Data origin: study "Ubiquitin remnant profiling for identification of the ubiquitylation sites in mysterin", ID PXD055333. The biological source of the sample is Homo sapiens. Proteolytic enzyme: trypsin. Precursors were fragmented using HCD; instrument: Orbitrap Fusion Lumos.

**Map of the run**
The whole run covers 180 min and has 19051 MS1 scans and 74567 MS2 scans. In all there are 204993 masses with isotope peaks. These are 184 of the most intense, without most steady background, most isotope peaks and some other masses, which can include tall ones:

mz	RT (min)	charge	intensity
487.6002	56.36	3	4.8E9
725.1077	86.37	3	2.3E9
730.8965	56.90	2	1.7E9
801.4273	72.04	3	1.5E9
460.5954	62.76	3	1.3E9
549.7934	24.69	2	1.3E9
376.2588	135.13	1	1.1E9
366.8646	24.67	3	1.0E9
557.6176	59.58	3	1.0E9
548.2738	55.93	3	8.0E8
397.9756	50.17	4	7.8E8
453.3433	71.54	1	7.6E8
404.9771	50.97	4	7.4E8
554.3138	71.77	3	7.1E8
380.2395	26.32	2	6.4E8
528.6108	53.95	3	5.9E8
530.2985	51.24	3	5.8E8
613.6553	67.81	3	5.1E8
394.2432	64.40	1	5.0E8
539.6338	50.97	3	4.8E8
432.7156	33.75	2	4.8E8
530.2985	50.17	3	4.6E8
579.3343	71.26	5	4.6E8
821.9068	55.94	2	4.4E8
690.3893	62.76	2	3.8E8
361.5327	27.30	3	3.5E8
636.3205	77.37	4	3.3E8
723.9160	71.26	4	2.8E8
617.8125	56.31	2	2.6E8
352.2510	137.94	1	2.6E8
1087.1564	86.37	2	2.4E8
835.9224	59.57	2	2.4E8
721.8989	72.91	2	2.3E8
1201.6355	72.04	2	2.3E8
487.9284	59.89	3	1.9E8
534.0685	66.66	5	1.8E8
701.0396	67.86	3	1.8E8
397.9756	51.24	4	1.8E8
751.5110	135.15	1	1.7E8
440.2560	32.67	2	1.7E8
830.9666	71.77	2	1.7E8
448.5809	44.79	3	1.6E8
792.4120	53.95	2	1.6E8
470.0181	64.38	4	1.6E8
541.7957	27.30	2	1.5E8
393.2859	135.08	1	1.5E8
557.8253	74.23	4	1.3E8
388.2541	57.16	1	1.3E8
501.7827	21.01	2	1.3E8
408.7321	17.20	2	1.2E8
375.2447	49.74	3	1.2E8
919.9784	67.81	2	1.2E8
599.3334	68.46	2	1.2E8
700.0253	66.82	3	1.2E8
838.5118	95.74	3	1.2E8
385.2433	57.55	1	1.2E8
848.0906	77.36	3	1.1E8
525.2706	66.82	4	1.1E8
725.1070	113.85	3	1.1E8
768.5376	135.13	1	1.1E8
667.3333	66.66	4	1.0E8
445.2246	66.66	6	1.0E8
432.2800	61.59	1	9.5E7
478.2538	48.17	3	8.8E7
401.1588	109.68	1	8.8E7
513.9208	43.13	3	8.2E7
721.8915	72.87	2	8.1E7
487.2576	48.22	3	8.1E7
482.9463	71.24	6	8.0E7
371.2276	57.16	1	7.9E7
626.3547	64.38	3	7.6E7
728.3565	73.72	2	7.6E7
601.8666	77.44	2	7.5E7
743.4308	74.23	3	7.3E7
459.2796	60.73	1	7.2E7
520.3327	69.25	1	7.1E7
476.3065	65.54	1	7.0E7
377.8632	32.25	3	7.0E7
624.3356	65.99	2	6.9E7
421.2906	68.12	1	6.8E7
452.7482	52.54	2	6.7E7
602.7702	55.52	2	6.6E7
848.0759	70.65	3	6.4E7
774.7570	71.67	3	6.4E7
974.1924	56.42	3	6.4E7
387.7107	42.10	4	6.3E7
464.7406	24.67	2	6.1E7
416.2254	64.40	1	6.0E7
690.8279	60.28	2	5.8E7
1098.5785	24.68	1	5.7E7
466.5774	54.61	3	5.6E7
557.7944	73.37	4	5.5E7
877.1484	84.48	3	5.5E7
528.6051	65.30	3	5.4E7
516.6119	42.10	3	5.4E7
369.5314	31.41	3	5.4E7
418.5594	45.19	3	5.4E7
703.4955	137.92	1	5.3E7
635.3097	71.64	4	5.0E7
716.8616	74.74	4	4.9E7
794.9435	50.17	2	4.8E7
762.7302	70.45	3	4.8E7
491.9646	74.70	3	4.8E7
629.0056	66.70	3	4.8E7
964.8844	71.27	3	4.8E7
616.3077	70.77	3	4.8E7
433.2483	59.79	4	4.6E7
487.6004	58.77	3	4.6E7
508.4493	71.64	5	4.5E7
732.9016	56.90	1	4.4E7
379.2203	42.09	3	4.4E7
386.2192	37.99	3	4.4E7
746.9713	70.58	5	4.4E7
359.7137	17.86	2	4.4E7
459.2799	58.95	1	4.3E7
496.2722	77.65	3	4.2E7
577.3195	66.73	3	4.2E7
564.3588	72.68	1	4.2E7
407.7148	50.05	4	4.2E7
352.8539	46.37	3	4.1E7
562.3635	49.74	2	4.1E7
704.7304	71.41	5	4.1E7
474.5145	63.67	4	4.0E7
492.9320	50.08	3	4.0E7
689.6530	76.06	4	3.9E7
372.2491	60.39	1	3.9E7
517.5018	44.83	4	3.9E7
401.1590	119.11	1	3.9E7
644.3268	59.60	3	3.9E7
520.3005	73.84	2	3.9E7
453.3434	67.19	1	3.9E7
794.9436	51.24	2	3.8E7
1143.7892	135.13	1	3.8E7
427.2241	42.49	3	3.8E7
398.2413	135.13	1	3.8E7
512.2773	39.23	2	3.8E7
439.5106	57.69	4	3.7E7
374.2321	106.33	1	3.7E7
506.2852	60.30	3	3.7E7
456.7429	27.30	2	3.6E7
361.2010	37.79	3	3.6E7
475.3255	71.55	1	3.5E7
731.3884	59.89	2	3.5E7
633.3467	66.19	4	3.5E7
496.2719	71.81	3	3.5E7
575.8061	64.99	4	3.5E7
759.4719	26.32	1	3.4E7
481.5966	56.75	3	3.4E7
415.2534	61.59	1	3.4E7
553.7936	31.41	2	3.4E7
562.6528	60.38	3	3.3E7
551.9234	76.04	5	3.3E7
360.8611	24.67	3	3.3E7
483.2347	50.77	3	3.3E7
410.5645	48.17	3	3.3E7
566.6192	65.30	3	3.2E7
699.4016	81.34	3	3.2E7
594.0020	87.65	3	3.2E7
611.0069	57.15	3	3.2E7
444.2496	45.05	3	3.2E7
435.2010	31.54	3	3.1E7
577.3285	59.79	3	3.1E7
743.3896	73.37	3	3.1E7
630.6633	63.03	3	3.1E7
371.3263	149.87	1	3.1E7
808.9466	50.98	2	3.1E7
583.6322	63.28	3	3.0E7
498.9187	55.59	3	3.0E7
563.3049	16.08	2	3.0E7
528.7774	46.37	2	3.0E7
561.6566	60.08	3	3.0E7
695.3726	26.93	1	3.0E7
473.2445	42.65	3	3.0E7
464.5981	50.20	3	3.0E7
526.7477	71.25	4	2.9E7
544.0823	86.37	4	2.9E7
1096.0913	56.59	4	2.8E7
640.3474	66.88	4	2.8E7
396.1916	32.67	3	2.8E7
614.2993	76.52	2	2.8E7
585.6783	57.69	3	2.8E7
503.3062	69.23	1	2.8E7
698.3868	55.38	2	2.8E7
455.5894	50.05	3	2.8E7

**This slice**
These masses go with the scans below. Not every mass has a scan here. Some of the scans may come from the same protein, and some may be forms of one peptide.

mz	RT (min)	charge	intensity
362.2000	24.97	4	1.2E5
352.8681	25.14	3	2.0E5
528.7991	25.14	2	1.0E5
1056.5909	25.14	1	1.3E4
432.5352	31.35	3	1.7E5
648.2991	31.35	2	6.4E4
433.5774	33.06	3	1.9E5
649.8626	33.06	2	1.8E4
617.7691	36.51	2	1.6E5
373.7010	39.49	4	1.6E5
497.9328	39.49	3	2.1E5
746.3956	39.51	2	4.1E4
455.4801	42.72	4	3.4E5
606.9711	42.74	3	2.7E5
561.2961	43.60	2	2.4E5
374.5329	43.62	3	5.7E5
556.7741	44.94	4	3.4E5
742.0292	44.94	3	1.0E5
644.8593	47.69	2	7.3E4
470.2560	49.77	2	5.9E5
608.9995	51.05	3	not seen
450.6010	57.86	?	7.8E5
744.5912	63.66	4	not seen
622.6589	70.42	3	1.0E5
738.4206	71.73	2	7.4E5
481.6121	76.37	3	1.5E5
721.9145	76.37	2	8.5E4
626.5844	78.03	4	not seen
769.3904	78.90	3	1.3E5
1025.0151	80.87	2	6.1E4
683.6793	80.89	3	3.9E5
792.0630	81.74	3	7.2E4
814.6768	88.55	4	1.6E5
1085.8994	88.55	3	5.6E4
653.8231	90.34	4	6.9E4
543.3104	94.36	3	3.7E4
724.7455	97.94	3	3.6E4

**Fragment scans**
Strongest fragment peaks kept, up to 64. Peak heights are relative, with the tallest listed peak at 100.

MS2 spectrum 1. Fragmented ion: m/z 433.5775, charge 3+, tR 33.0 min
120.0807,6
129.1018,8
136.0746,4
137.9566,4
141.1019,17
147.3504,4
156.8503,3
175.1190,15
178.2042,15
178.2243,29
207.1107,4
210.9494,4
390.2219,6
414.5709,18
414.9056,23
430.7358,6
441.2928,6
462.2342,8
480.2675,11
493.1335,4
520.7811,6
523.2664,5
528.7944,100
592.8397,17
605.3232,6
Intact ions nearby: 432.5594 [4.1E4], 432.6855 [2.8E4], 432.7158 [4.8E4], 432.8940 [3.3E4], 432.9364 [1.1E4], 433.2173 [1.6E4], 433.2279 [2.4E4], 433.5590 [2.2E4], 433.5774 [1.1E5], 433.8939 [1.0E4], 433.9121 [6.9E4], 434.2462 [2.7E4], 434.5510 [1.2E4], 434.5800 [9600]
Fragment annotation:
175.12: y1
462.23: y4
430.74: y7²⁺
480.27: y8²⁺
528.79: y9²⁺
Top candidate: K[+114.0429]PVRLESAER
Match confidence: confident, 99%
From: eEF1A lysine and N-terminal methyltransferase (METTL13, Q8N6R0)

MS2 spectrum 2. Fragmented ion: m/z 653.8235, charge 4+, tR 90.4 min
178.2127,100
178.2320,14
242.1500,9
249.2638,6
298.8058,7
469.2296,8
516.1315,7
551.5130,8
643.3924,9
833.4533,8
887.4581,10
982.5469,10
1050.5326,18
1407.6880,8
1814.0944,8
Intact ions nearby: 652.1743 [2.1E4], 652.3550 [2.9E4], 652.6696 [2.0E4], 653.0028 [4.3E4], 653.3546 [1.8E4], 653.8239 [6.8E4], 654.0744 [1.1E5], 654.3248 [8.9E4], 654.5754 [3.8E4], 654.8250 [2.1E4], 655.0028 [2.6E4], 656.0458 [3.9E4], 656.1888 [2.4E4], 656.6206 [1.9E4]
Fragment annotation:
643.39: y5
887.46: y7
1050.53: y8
1407.69: y11
242.15: b2
Top candidate: IQAK[+114.0429]YLDQMEDLYEDFHIVK
Match confidence: fairly confident, 90%
From: ATPase GET3 (GET3, O43681)

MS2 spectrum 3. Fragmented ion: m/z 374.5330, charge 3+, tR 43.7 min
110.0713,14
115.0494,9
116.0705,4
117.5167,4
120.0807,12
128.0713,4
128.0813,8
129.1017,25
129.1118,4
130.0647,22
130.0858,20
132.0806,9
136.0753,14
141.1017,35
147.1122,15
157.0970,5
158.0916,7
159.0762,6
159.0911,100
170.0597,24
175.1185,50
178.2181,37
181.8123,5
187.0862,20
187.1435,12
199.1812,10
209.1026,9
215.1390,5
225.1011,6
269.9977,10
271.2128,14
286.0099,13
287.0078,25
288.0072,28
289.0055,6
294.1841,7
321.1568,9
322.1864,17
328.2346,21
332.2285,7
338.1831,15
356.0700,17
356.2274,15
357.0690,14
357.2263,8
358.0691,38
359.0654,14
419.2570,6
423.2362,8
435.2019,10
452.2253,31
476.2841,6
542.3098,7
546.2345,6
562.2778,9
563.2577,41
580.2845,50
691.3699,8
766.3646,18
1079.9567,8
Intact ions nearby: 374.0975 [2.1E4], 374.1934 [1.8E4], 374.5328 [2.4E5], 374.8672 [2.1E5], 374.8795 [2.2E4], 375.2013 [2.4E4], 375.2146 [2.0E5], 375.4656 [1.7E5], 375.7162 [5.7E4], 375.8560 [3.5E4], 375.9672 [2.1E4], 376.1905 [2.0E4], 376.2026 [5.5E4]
Fragment annotation:
175.12: y1
338.18: y2
452.23: y3
580.28: y4
766.36: y5
356.23: b2
542.31: b3
158.09: y1-NH3
321.16: y2-NH3
435.20: y3-NH3
562.28: y4-H2O
563.26: y4-NH3
328.23: a2
136.08: Imm-Y
159.09: Imm-W
Top candidate: K[+114.0429]LWQNYR
Match confidence: confident, 99%
From: E3 ubiquitin-protein ligase TRIM65 (TRIM65, Q6PJ69)

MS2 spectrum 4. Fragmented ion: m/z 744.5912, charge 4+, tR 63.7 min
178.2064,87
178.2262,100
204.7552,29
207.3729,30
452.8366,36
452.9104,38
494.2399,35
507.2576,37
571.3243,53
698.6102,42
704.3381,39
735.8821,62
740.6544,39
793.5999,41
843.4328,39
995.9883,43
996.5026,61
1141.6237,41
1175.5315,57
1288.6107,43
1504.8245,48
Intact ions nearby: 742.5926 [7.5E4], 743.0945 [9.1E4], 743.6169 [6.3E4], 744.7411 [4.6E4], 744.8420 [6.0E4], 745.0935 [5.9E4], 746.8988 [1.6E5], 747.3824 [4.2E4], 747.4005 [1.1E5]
Fragment annotation:
704.34: y5
1175.53: y9
1288.61: y10
Top candidate: TVQHQDC[+57.0215]SPLSGDYVIEDVQGDDK[+114.0429]R
Match confidence: tentative, 60%
Could also be: other - tentative, 40%
From: eEF1A lysine and N-terminal methyltransferase (METTL13, Q8N6R0), if the peptide is right

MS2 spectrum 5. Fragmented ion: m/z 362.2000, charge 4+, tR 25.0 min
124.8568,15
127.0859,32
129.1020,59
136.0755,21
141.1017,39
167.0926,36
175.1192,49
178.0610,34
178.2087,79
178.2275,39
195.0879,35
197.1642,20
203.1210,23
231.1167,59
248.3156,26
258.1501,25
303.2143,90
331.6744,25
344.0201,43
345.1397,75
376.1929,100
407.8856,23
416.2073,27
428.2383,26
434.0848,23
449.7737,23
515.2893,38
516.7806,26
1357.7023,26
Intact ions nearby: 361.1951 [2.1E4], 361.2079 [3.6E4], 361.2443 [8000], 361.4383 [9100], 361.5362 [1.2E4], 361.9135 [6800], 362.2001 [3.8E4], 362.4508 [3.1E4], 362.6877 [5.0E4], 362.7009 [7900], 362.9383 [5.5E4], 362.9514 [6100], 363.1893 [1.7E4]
Fragment annotation: no ion series assigned
Top candidate: unknown

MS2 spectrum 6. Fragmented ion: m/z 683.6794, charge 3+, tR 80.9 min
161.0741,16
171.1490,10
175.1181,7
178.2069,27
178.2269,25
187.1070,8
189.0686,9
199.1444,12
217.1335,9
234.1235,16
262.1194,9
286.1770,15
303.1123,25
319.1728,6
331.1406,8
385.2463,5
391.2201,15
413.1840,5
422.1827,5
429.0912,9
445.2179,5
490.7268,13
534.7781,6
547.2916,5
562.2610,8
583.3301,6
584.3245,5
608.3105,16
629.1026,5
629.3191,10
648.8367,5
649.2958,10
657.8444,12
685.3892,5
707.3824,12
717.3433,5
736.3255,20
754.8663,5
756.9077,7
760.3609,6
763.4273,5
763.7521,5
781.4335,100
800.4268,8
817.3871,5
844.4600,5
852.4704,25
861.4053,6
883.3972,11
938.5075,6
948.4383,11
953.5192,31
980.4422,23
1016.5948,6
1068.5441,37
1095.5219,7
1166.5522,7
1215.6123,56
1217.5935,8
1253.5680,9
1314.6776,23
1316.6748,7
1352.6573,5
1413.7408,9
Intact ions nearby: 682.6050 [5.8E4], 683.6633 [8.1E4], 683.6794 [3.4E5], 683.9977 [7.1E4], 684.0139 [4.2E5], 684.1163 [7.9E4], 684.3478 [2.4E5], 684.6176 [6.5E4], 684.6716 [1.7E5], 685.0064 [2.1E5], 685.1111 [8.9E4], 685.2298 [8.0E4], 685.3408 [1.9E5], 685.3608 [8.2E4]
Fragment annotation:
175.12: y1
583.33: y5
781.43: y7
391.22: y7²⁺
852.47: y8
953.52: y9
1068.54: y10
534.78: y10²⁺
1215.61: y11
608.31: y11²⁺
1314.68: y12
657.84: y12²⁺
1413.74: y13
707.38: y13²⁺
756.91: y14²⁺
800.43: y15²⁺
189.07: b2
303.11: b3
763.43: y7-H2O
648.84: y12-H2O²⁺
717.34: b7-H2O
817.39: b8-NH3
161.07: a2
171.15: internal-VV-CO
187.11: internal-SV
199.14: internal-VV
234.12: internal-NF-CO
262.12: internal-NF
286.18: internal-SVV
385.25: internal-SVVV
Top candidate: GMNFSVVVFDTAPTGHTLR
Match confidence: confident, 99%
From: ATPase GET3 (GET3, O43681)

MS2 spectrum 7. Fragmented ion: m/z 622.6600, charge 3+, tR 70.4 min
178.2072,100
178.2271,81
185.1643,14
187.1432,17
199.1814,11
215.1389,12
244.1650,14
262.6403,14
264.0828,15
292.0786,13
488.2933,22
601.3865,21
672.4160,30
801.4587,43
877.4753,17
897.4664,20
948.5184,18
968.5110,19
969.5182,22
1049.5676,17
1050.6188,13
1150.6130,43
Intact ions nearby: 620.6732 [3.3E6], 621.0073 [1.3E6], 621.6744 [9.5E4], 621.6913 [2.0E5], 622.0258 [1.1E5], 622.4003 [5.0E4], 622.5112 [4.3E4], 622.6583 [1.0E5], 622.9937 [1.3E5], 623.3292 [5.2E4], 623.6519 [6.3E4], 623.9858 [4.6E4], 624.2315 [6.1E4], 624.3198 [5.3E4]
Fragment annotation:
488.29: y3
601.39: y4
672.42: y5
801.46: y6
948.52: y7
1049.57: y8
1150.61: y9
215.14: b2
187.14: a2
Top candidate: ITEDSAVTTFEALK[+114.0429]AR
Match confidence: confident, 99%
From: E3 ubiquitin-protein ligase RNF220 (RNF220, Q5VTB9)

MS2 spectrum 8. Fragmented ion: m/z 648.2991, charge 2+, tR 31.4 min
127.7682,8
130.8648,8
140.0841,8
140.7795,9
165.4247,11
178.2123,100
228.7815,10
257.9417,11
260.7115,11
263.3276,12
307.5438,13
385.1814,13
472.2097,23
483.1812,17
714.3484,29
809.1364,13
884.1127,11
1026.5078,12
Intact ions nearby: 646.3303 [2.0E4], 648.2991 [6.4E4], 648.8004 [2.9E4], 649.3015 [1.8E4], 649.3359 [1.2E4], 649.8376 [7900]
Fragment annotation:
472.21: y3
714.35: y4
483.18: b4
Top candidate: [-17.0265]-QDQQVK[+114.0429]HC[+57.0215]R
Match confidence: fairly confident, 90%
From: E3 ubiquitin-protein ligase TRIM65 (TRIM65, Q6PJ69)

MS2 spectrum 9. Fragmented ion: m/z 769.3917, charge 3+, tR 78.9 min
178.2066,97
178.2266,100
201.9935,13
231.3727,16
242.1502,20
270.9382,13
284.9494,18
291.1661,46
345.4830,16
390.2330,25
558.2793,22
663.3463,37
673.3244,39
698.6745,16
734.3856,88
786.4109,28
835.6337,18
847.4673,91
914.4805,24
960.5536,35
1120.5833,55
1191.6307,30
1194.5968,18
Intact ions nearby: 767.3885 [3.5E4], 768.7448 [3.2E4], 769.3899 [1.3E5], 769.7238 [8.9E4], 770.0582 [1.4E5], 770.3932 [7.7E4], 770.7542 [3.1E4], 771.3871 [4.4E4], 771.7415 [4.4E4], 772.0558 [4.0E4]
Fragment annotation:
291.17: y3
390.23: y4
663.35: y6
734.39: y7
847.47: y8
960.55: y9
1120.58: y10
1191.63: y11
673.32: b5
786.41: b6
914.48: b7
558.28: b9²⁺
242.15: internal-QI
Top candidate: K[+114.0429]QSSQIQNSAC[+57.0215]ILASWVSGK
Match confidence: confident, 99%
From: E3 ubiquitin-protein ligase TRIM65 (TRIM65, Q6PJ69)

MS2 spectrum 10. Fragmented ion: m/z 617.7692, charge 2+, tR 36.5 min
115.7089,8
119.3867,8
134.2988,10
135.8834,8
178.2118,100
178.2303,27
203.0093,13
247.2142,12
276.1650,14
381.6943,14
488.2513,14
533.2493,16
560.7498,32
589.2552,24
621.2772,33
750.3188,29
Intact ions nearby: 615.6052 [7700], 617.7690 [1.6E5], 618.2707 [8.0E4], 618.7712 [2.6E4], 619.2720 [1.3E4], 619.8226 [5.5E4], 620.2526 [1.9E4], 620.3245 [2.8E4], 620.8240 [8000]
Fragment annotation:
276.17: y2
621.28: y5
750.32: y6
Top candidate: [-17.0265]-QMK[+114.0429]EC[+57.0215]NATR
Match confidence: fairly confident, 90%
From: eEF1A lysine and N-terminal methyltransferase (METTL13, Q8N6R0)

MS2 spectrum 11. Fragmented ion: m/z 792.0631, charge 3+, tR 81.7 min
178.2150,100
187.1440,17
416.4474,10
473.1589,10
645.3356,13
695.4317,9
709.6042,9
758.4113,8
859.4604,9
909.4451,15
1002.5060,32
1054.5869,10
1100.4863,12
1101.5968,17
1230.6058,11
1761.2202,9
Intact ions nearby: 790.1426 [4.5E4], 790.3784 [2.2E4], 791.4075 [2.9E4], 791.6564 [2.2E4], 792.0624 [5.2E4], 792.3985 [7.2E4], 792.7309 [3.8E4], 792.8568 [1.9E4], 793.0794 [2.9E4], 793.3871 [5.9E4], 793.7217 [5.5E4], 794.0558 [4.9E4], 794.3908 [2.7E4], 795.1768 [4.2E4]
Fragment annotation:
645.34: y5
758.41: y6
859.46: y7
1101.60: y8
909.45: y14²⁺
Top candidate: GTLDAVLTDEEEK[+114.0429]TLQQVDR
Match confidence: fairly confident, 90%
From: eEF1A lysine and N-terminal methyltransferase (METTL13, Q8N6R0)

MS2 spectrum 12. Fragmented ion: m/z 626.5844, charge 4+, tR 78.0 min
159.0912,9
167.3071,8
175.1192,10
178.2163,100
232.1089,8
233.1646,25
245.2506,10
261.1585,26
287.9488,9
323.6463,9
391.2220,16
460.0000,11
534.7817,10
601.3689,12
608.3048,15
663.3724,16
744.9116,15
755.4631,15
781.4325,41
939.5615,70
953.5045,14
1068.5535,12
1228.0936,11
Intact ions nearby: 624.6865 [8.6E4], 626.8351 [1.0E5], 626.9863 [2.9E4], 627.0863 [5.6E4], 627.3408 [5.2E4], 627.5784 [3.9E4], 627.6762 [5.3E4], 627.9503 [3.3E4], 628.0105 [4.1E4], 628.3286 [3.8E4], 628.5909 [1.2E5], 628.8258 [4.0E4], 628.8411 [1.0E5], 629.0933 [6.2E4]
Compared with scan 6, the neutral mass is about 454.29 Da heavier. The peaks in common include that scan's y1, y7, y7²⁺, y9, y10, y10²⁺ and y11²⁺.
Fragment annotation:
175.12: y1
781.43: y7
391.22: y7²⁺
953.50: y9
1068.55: y10
534.78: y10²⁺
608.30: y11²⁺
Top candidate: LVK[+114.0429]GMNFSVVVFDTAPTGHTLR
Match confidence: tentative, 60%
Could also be: other - tentative, 40%
From: ATPase GET3 (GET3, O43681), if the peptide is right

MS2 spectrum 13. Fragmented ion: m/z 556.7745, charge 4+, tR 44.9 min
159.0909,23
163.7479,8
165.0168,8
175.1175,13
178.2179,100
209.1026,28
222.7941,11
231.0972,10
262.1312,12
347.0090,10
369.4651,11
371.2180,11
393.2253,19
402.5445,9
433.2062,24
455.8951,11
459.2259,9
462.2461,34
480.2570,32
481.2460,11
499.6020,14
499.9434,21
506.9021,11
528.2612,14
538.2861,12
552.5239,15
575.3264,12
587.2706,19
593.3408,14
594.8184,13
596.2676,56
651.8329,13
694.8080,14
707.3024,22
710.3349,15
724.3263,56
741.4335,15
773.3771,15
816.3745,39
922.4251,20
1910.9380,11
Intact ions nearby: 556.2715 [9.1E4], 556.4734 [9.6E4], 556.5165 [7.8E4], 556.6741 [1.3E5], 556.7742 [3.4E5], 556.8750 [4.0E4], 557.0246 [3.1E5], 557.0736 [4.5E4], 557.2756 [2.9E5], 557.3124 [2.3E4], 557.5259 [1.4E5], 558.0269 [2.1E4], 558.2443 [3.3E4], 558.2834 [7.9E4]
Fragment annotation:
175.12: y1
433.21: y3
596.27: y4
724.33: y5
922.43: y7
587.27: y9²⁺
816.37: y12²⁺
209.10: b2
393.23: b4
480.26: b5
593.34: b6
594.82: b10²⁺
651.83: b11²⁺
707.30: y5-NH3
262.13: b3-H2O
462.25: b5-H2O
575.33: b6-H2O
552.52: precursor-NH3⁴⁺
Top candidate: HAALSLSK[+114.0429]EHNPTQYEER
Match confidence: confident, 99%
From: Integrin-linked kinase-associated serine/threonine phosphatase 2C (ILKAP, Q9H0C8)

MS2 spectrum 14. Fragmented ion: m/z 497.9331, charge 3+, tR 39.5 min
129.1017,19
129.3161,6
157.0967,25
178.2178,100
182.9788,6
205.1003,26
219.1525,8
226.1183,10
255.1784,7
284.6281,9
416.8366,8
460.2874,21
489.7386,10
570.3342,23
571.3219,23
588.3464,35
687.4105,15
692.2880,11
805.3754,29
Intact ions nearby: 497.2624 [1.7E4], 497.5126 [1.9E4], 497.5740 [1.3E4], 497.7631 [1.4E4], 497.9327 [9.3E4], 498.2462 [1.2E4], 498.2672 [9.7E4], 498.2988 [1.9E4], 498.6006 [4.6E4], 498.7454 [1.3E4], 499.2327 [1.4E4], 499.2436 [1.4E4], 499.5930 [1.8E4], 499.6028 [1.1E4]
Fragment annotation:
460.29: y3
588.35: y4
687.41: y5
692.29: b6
805.38: b7
129.10: y1-H2O
570.33: y4-H2O
571.32: y4-NH3
205.10: a2
Top candidate: TMDKSELVQK[+114.0429]AK
Match confidence: fairly confident, 90%
From: 14-3-3 protein beta/alpha (YWHAB, P31946)

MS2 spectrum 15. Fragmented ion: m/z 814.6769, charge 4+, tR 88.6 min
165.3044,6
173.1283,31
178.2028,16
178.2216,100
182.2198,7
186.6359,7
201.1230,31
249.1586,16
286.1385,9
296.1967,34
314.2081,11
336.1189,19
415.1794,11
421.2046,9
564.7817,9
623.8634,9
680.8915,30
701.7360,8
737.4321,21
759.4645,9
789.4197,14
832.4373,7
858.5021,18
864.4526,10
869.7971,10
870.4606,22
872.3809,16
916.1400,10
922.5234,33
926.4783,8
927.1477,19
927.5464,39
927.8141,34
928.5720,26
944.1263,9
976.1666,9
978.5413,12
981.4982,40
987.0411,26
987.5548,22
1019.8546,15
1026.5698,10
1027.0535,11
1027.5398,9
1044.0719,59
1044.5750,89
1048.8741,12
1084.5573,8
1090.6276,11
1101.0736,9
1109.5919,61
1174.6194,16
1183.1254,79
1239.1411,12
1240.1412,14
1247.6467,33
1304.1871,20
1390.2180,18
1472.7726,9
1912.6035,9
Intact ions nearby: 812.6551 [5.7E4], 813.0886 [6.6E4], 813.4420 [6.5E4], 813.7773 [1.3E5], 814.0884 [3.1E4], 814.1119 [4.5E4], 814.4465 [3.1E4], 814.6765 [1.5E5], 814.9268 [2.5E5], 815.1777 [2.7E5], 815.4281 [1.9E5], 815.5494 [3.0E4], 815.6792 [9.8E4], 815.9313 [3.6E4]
Fragment annotation:
759.46: y7
1090.63: y10
623.86: y11²⁺
680.89: y12²⁺
737.43: y13²⁺
858.50: y14²⁺
922.52: y15²⁺
987.04: y16²⁺
1044.07: y17²⁺
1109.59: y18²⁺
1183.13: y19²⁺
1247.65: y20²⁺
1304.19: y21²⁺
869.80: y21³⁺
1390.22: y23²⁺
927.15: y23³⁺
981.50: y24³⁺
201.12: b2
314.21: b3
978.54: y16-NH3²⁺
1101.07: y18-NH3²⁺
1174.62: y19-NH3²⁺
1239.14: y20-NH3²⁺
296.20: b3-H2O
173.13: a2
286.14: internal-GDL
336.12: internal-YGD
415.18: internal-GDLE
421.20: internal-SIYG
1044.58: y17²⁺+i
Top candidate: LSIYGDLEFMNEQK[+114.0429]LNRYPASSLVVVR
Match confidence: confident, 99%
From: Transmembrane protein 59 (TMEM59, Q9BXS4)

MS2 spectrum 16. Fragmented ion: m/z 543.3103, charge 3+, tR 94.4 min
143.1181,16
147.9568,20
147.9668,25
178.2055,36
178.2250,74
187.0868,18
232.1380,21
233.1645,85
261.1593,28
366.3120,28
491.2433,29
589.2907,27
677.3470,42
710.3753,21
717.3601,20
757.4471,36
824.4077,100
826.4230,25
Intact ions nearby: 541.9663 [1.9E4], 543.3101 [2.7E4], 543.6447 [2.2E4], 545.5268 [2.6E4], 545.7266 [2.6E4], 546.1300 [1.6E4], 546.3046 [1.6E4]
Fragment annotation: no ion series assigned
Top candidate: no confident match

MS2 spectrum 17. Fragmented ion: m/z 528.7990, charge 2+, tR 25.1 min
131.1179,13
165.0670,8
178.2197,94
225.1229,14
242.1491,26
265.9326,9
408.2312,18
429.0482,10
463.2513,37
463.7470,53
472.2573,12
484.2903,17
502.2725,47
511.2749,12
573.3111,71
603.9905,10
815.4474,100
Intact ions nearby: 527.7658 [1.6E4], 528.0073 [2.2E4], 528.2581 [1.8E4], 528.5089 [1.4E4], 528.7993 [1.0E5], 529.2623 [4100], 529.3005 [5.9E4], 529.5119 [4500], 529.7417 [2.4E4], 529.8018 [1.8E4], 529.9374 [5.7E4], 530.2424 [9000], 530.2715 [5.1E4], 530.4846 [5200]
Fragment annotation:
502.27: y5
573.31: y6
815.45: y7
408.23: y7²⁺
472.26: y8²⁺
242.15: b2
484.29: b3
463.75: y8-NH3²⁺
225.12: b2-NH3
Top candidate: IQK[+114.0429]AGGNVR
Match confidence: confident, 99%
From: Integrin-linked kinase-associated serine/threonine phosphatase 2C (ILKAP, Q9H0C8)

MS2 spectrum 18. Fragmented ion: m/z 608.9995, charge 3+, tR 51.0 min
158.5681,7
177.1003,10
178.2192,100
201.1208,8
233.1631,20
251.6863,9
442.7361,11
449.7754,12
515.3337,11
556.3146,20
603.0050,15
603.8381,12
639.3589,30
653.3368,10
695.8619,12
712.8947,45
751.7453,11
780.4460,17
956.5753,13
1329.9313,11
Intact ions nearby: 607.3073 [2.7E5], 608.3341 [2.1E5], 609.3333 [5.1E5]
Fragment annotation:
515.33: y4
780.45: y6
603.84: y10²⁺
639.36: y11²⁺
712.89: y12²⁺
556.31: y13³⁺
603.01: precursor-H2O³⁺
Top candidate: ASK[+114.0429]FAAQNLHQNLIR
Match confidence: fairly confident, 90%
From: Integrin-linked kinase-associated serine/threonine phosphatase 2C (ILKAP, Q9H0C8)

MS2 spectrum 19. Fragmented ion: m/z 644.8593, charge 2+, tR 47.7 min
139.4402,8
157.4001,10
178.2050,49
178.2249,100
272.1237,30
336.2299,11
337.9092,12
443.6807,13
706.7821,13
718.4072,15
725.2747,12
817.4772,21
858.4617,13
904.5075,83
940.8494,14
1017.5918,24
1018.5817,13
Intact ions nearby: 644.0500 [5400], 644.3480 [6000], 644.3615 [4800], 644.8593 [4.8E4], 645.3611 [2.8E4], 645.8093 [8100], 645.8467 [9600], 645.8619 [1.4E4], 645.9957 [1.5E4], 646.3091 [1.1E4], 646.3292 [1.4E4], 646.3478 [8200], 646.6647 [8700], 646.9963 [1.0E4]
Fragment annotation:
718.41: y5
817.48: y6
904.51: y7
1017.59: y8
272.12: b3
Top candidate: GDVISVEK[+114.0429]TVK
Match confidence: tentative, 60%
Could also be: GDVISVEKTVK[+114.0429] - doubtful, 25%
From: Integrin-linked kinase-associated serine/threonine phosphatase 2C (ILKAP, Q9H0C8)

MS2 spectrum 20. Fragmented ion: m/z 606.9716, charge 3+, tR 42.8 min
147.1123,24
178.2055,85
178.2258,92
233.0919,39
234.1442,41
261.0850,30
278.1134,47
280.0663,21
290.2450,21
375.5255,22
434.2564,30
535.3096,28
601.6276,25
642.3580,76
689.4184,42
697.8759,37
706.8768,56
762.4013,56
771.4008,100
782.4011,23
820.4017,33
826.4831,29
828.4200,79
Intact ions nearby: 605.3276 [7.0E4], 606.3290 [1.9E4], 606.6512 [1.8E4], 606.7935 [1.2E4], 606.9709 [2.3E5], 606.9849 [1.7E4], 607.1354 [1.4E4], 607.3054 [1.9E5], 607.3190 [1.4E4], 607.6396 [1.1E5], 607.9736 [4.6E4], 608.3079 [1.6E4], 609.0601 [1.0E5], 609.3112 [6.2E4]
Fragment annotation:
147.11: y1
234.14: y2
434.26: y4
689.42: y7
826.48: y8
642.36: y11²⁺
706.88: y12²⁺
771.40: y13²⁺
828.42: y14²⁺
278.11: b2
697.88: y12-H2O²⁺
762.40: y13-H2O²⁺
261.09: b2-NH3
Top candidate: YNEESQK[+114.0429]HAALSLSK
Match confidence: confident, 99%
From: Integrin-linked kinase-associated serine/threonine phosphatase 2C (ILKAP, Q9H0C8)

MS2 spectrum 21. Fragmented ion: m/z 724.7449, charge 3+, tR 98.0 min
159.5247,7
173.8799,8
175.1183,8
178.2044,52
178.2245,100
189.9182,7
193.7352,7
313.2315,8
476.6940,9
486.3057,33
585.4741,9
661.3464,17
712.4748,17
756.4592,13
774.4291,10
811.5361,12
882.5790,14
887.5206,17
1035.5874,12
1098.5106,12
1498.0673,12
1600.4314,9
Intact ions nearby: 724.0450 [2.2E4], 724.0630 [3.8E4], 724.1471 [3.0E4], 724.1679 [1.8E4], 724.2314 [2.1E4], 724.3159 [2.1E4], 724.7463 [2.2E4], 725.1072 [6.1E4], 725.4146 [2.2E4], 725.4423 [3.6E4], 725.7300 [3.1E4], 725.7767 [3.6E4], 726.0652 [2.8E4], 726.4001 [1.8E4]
Fragment annotation:
175.12: y1
661.35: y5
774.43: y6
887.52: y7
756.46: b6
Top candidate: VK[+114.0429]SILTPEGVFILNLVC[+57.0215]R
Match confidence: fairly confident, 90%
From: eEF1A lysine and N-terminal methyltransferase (METTL13, Q8N6R0)

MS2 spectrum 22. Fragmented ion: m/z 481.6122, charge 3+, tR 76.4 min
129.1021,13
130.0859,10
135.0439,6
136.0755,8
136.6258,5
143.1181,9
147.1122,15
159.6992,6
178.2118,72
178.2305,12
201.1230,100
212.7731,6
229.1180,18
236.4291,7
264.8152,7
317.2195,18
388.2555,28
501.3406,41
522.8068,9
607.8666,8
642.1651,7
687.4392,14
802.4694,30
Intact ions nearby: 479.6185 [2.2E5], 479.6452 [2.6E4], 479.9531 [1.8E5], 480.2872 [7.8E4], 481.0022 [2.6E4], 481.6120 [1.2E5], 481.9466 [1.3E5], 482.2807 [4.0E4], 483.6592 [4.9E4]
Fragment annotation:
147.11: y1
317.22: y3
388.26: y4
501.34: y5
687.44: y7
802.47: y8
522.81: y9²⁺
607.87: y11²⁺
229.12: b2
129.10: y1-H2O
130.09: y1-NH3
201.12: a2
Top candidate: DLGLK[+114.0429]DSVLAGLK
Match confidence: confident, 99%
From: eEF1A lysine and N-terminal methyltransferase (METTL13, Q8N6R0)

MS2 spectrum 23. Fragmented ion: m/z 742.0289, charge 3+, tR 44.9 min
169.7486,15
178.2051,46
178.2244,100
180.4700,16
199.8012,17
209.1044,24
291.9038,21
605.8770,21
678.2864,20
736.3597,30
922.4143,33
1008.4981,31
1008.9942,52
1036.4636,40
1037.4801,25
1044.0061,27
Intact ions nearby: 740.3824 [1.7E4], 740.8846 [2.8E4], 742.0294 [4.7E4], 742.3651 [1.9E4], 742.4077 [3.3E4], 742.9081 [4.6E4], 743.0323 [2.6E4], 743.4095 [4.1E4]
Fragment annotation:
922.41: y7
1036.46: y8
1008.50: y16²⁺
1044.01: y17²⁺
209.10: b2
736.36: precursor-NH3³⁺
1008.99: y16²⁺+i
Top candidate: HAALSLSK[+114.0429]EHNPTQYEER
Match confidence: tentative, 60%
Could also be: other - tentative, 40%
From: Integrin-linked kinase-associated serine/threonine phosphatase 2C (ILKAP, Q9H0C8), if the peptide is right

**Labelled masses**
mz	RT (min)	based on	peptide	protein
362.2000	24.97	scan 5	unknown	-
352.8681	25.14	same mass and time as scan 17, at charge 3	IQK[+114.0429]AGGNVR	ILKAP
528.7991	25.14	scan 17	IQK[+114.0429]AGGNVR	ILKAP
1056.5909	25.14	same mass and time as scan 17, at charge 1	IQK[+114.0429]AGGNVR	ILKAP
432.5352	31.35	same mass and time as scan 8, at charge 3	[-17.0265]-QDQQVK[+114.0429]HC[+57.0215]R	TRIM65
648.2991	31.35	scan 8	[-17.0265]-QDQQVK[+114.0429]HC[+57.0215]R	TRIM65
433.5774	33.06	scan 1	K[+114.0429]PVRLESAER	METTL13
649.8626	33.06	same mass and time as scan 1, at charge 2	K[+114.0429]PVRLESAER	METTL13
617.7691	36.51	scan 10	[-17.0265]-QMK[+114.0429]EC[+57.0215]NATR	METTL13
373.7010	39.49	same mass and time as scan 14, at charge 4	TMDKSELVQK[+114.0429]AK	YWHAB
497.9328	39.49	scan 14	TMDKSELVQK[+114.0429]AK	YWHAB
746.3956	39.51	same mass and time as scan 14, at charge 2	TMDKSELVQK[+114.0429]AK	YWHAB
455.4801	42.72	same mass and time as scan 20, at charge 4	YNEESQK[+114.0429]HAALSLSK	ILKAP
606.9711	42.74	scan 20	YNEESQK[+114.0429]HAALSLSK	ILKAP
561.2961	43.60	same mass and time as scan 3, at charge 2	K[+114.0429]LWQNYR	TRIM65
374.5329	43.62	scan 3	K[+114.0429]LWQNYR	TRIM65
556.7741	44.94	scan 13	HAALSLSK[+114.0429]EHNPTQYEER	ILKAP
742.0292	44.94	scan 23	HAALSLSK[+114.0429]EHNPTQYEER (uncertain)	ILKAP, if the peptide is right
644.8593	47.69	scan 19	GDVISVEK[+114.0429]TVK (site uncertain)	ILKAP
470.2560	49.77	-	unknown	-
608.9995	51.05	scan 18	ASK[+114.0429]FAAQNLHQNLIR	ILKAP
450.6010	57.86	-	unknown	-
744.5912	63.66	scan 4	TVQHQDC[+57.0215]SPLSGDYVIEDVQGDDK[+114.0429]R (uncertain)	METTL13, if the peptide is right
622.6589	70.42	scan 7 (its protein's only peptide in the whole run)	ITEDSAVTTFEALK[+114.0429]AR	RNF220 (rests on one peptide)
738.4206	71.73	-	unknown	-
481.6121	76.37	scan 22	DLGLK[+114.0429]DSVLAGLK	METTL13
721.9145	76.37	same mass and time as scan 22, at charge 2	DLGLK[+114.0429]DSVLAGLK	METTL13
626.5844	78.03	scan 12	LVK[+114.0429]GMNFSVVVFDTAPTGHTLR (uncertain)	GET3, if the peptide is right
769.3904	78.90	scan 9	K[+114.0429]QSSQIQNSAC[+57.0215]ILASWVSGK	TRIM65
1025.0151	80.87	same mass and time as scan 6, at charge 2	GMNFSVVVFDTAPTGHTLR	GET3
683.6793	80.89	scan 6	GMNFSVVVFDTAPTGHTLR	GET3
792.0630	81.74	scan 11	GTLDAVLTDEEEK[+114.0429]TLQQVDR	METTL13
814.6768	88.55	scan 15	LSIYGDLEFMNEQK[+114.0429]LNRYPASSLVVVR	TMEM59
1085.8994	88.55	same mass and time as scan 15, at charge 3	LSIYGDLEFMNEQK[+114.0429]LNRYPASSLVVVR	TMEM59
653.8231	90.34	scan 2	IQAK[+114.0429]YLDQMEDLYEDFHIVK	GET3
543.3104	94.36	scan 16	unknown	-
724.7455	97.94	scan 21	VK[+114.0429]SILTPEGVFILNLVC[+57.0215]R	METTL13

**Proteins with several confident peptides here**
- Scans 1, 10, 11, 21 and 22: 5 peptides of eEF1A lysine and N-terminal methyltransferase (METTL13, Q8N6R0). These scans cover residues 86-94, 122-141, 232-241 and 601-631 of its 699 residues. Scan 4 may belong here too.
- Scans 2 and 6: 2 peptides of ATPase GET3 (GET3, O43681). These scans cover residues 157-175 and 298-317 of its 348 residues. Scan 12 may belong here too.
- Scans 3, 8 and 9: 3 peptides of E3 ubiquitin-protein ligase TRIM65 (TRIM65, Q6PJ69). These scans cover residues 164-183, 325-331 and 349-357 of its 517 residues.
- Scans 13, 17, 18, 19 and 20: 5 peptides of Integrin-linked kinase-associated serine/threonine phosphatase 2C (ILKAP, Q9H0C8). These scans cover residues 159-173, 178-188, 244-268 and 271-279 of its 392 residues. Scan 23 may belong here too.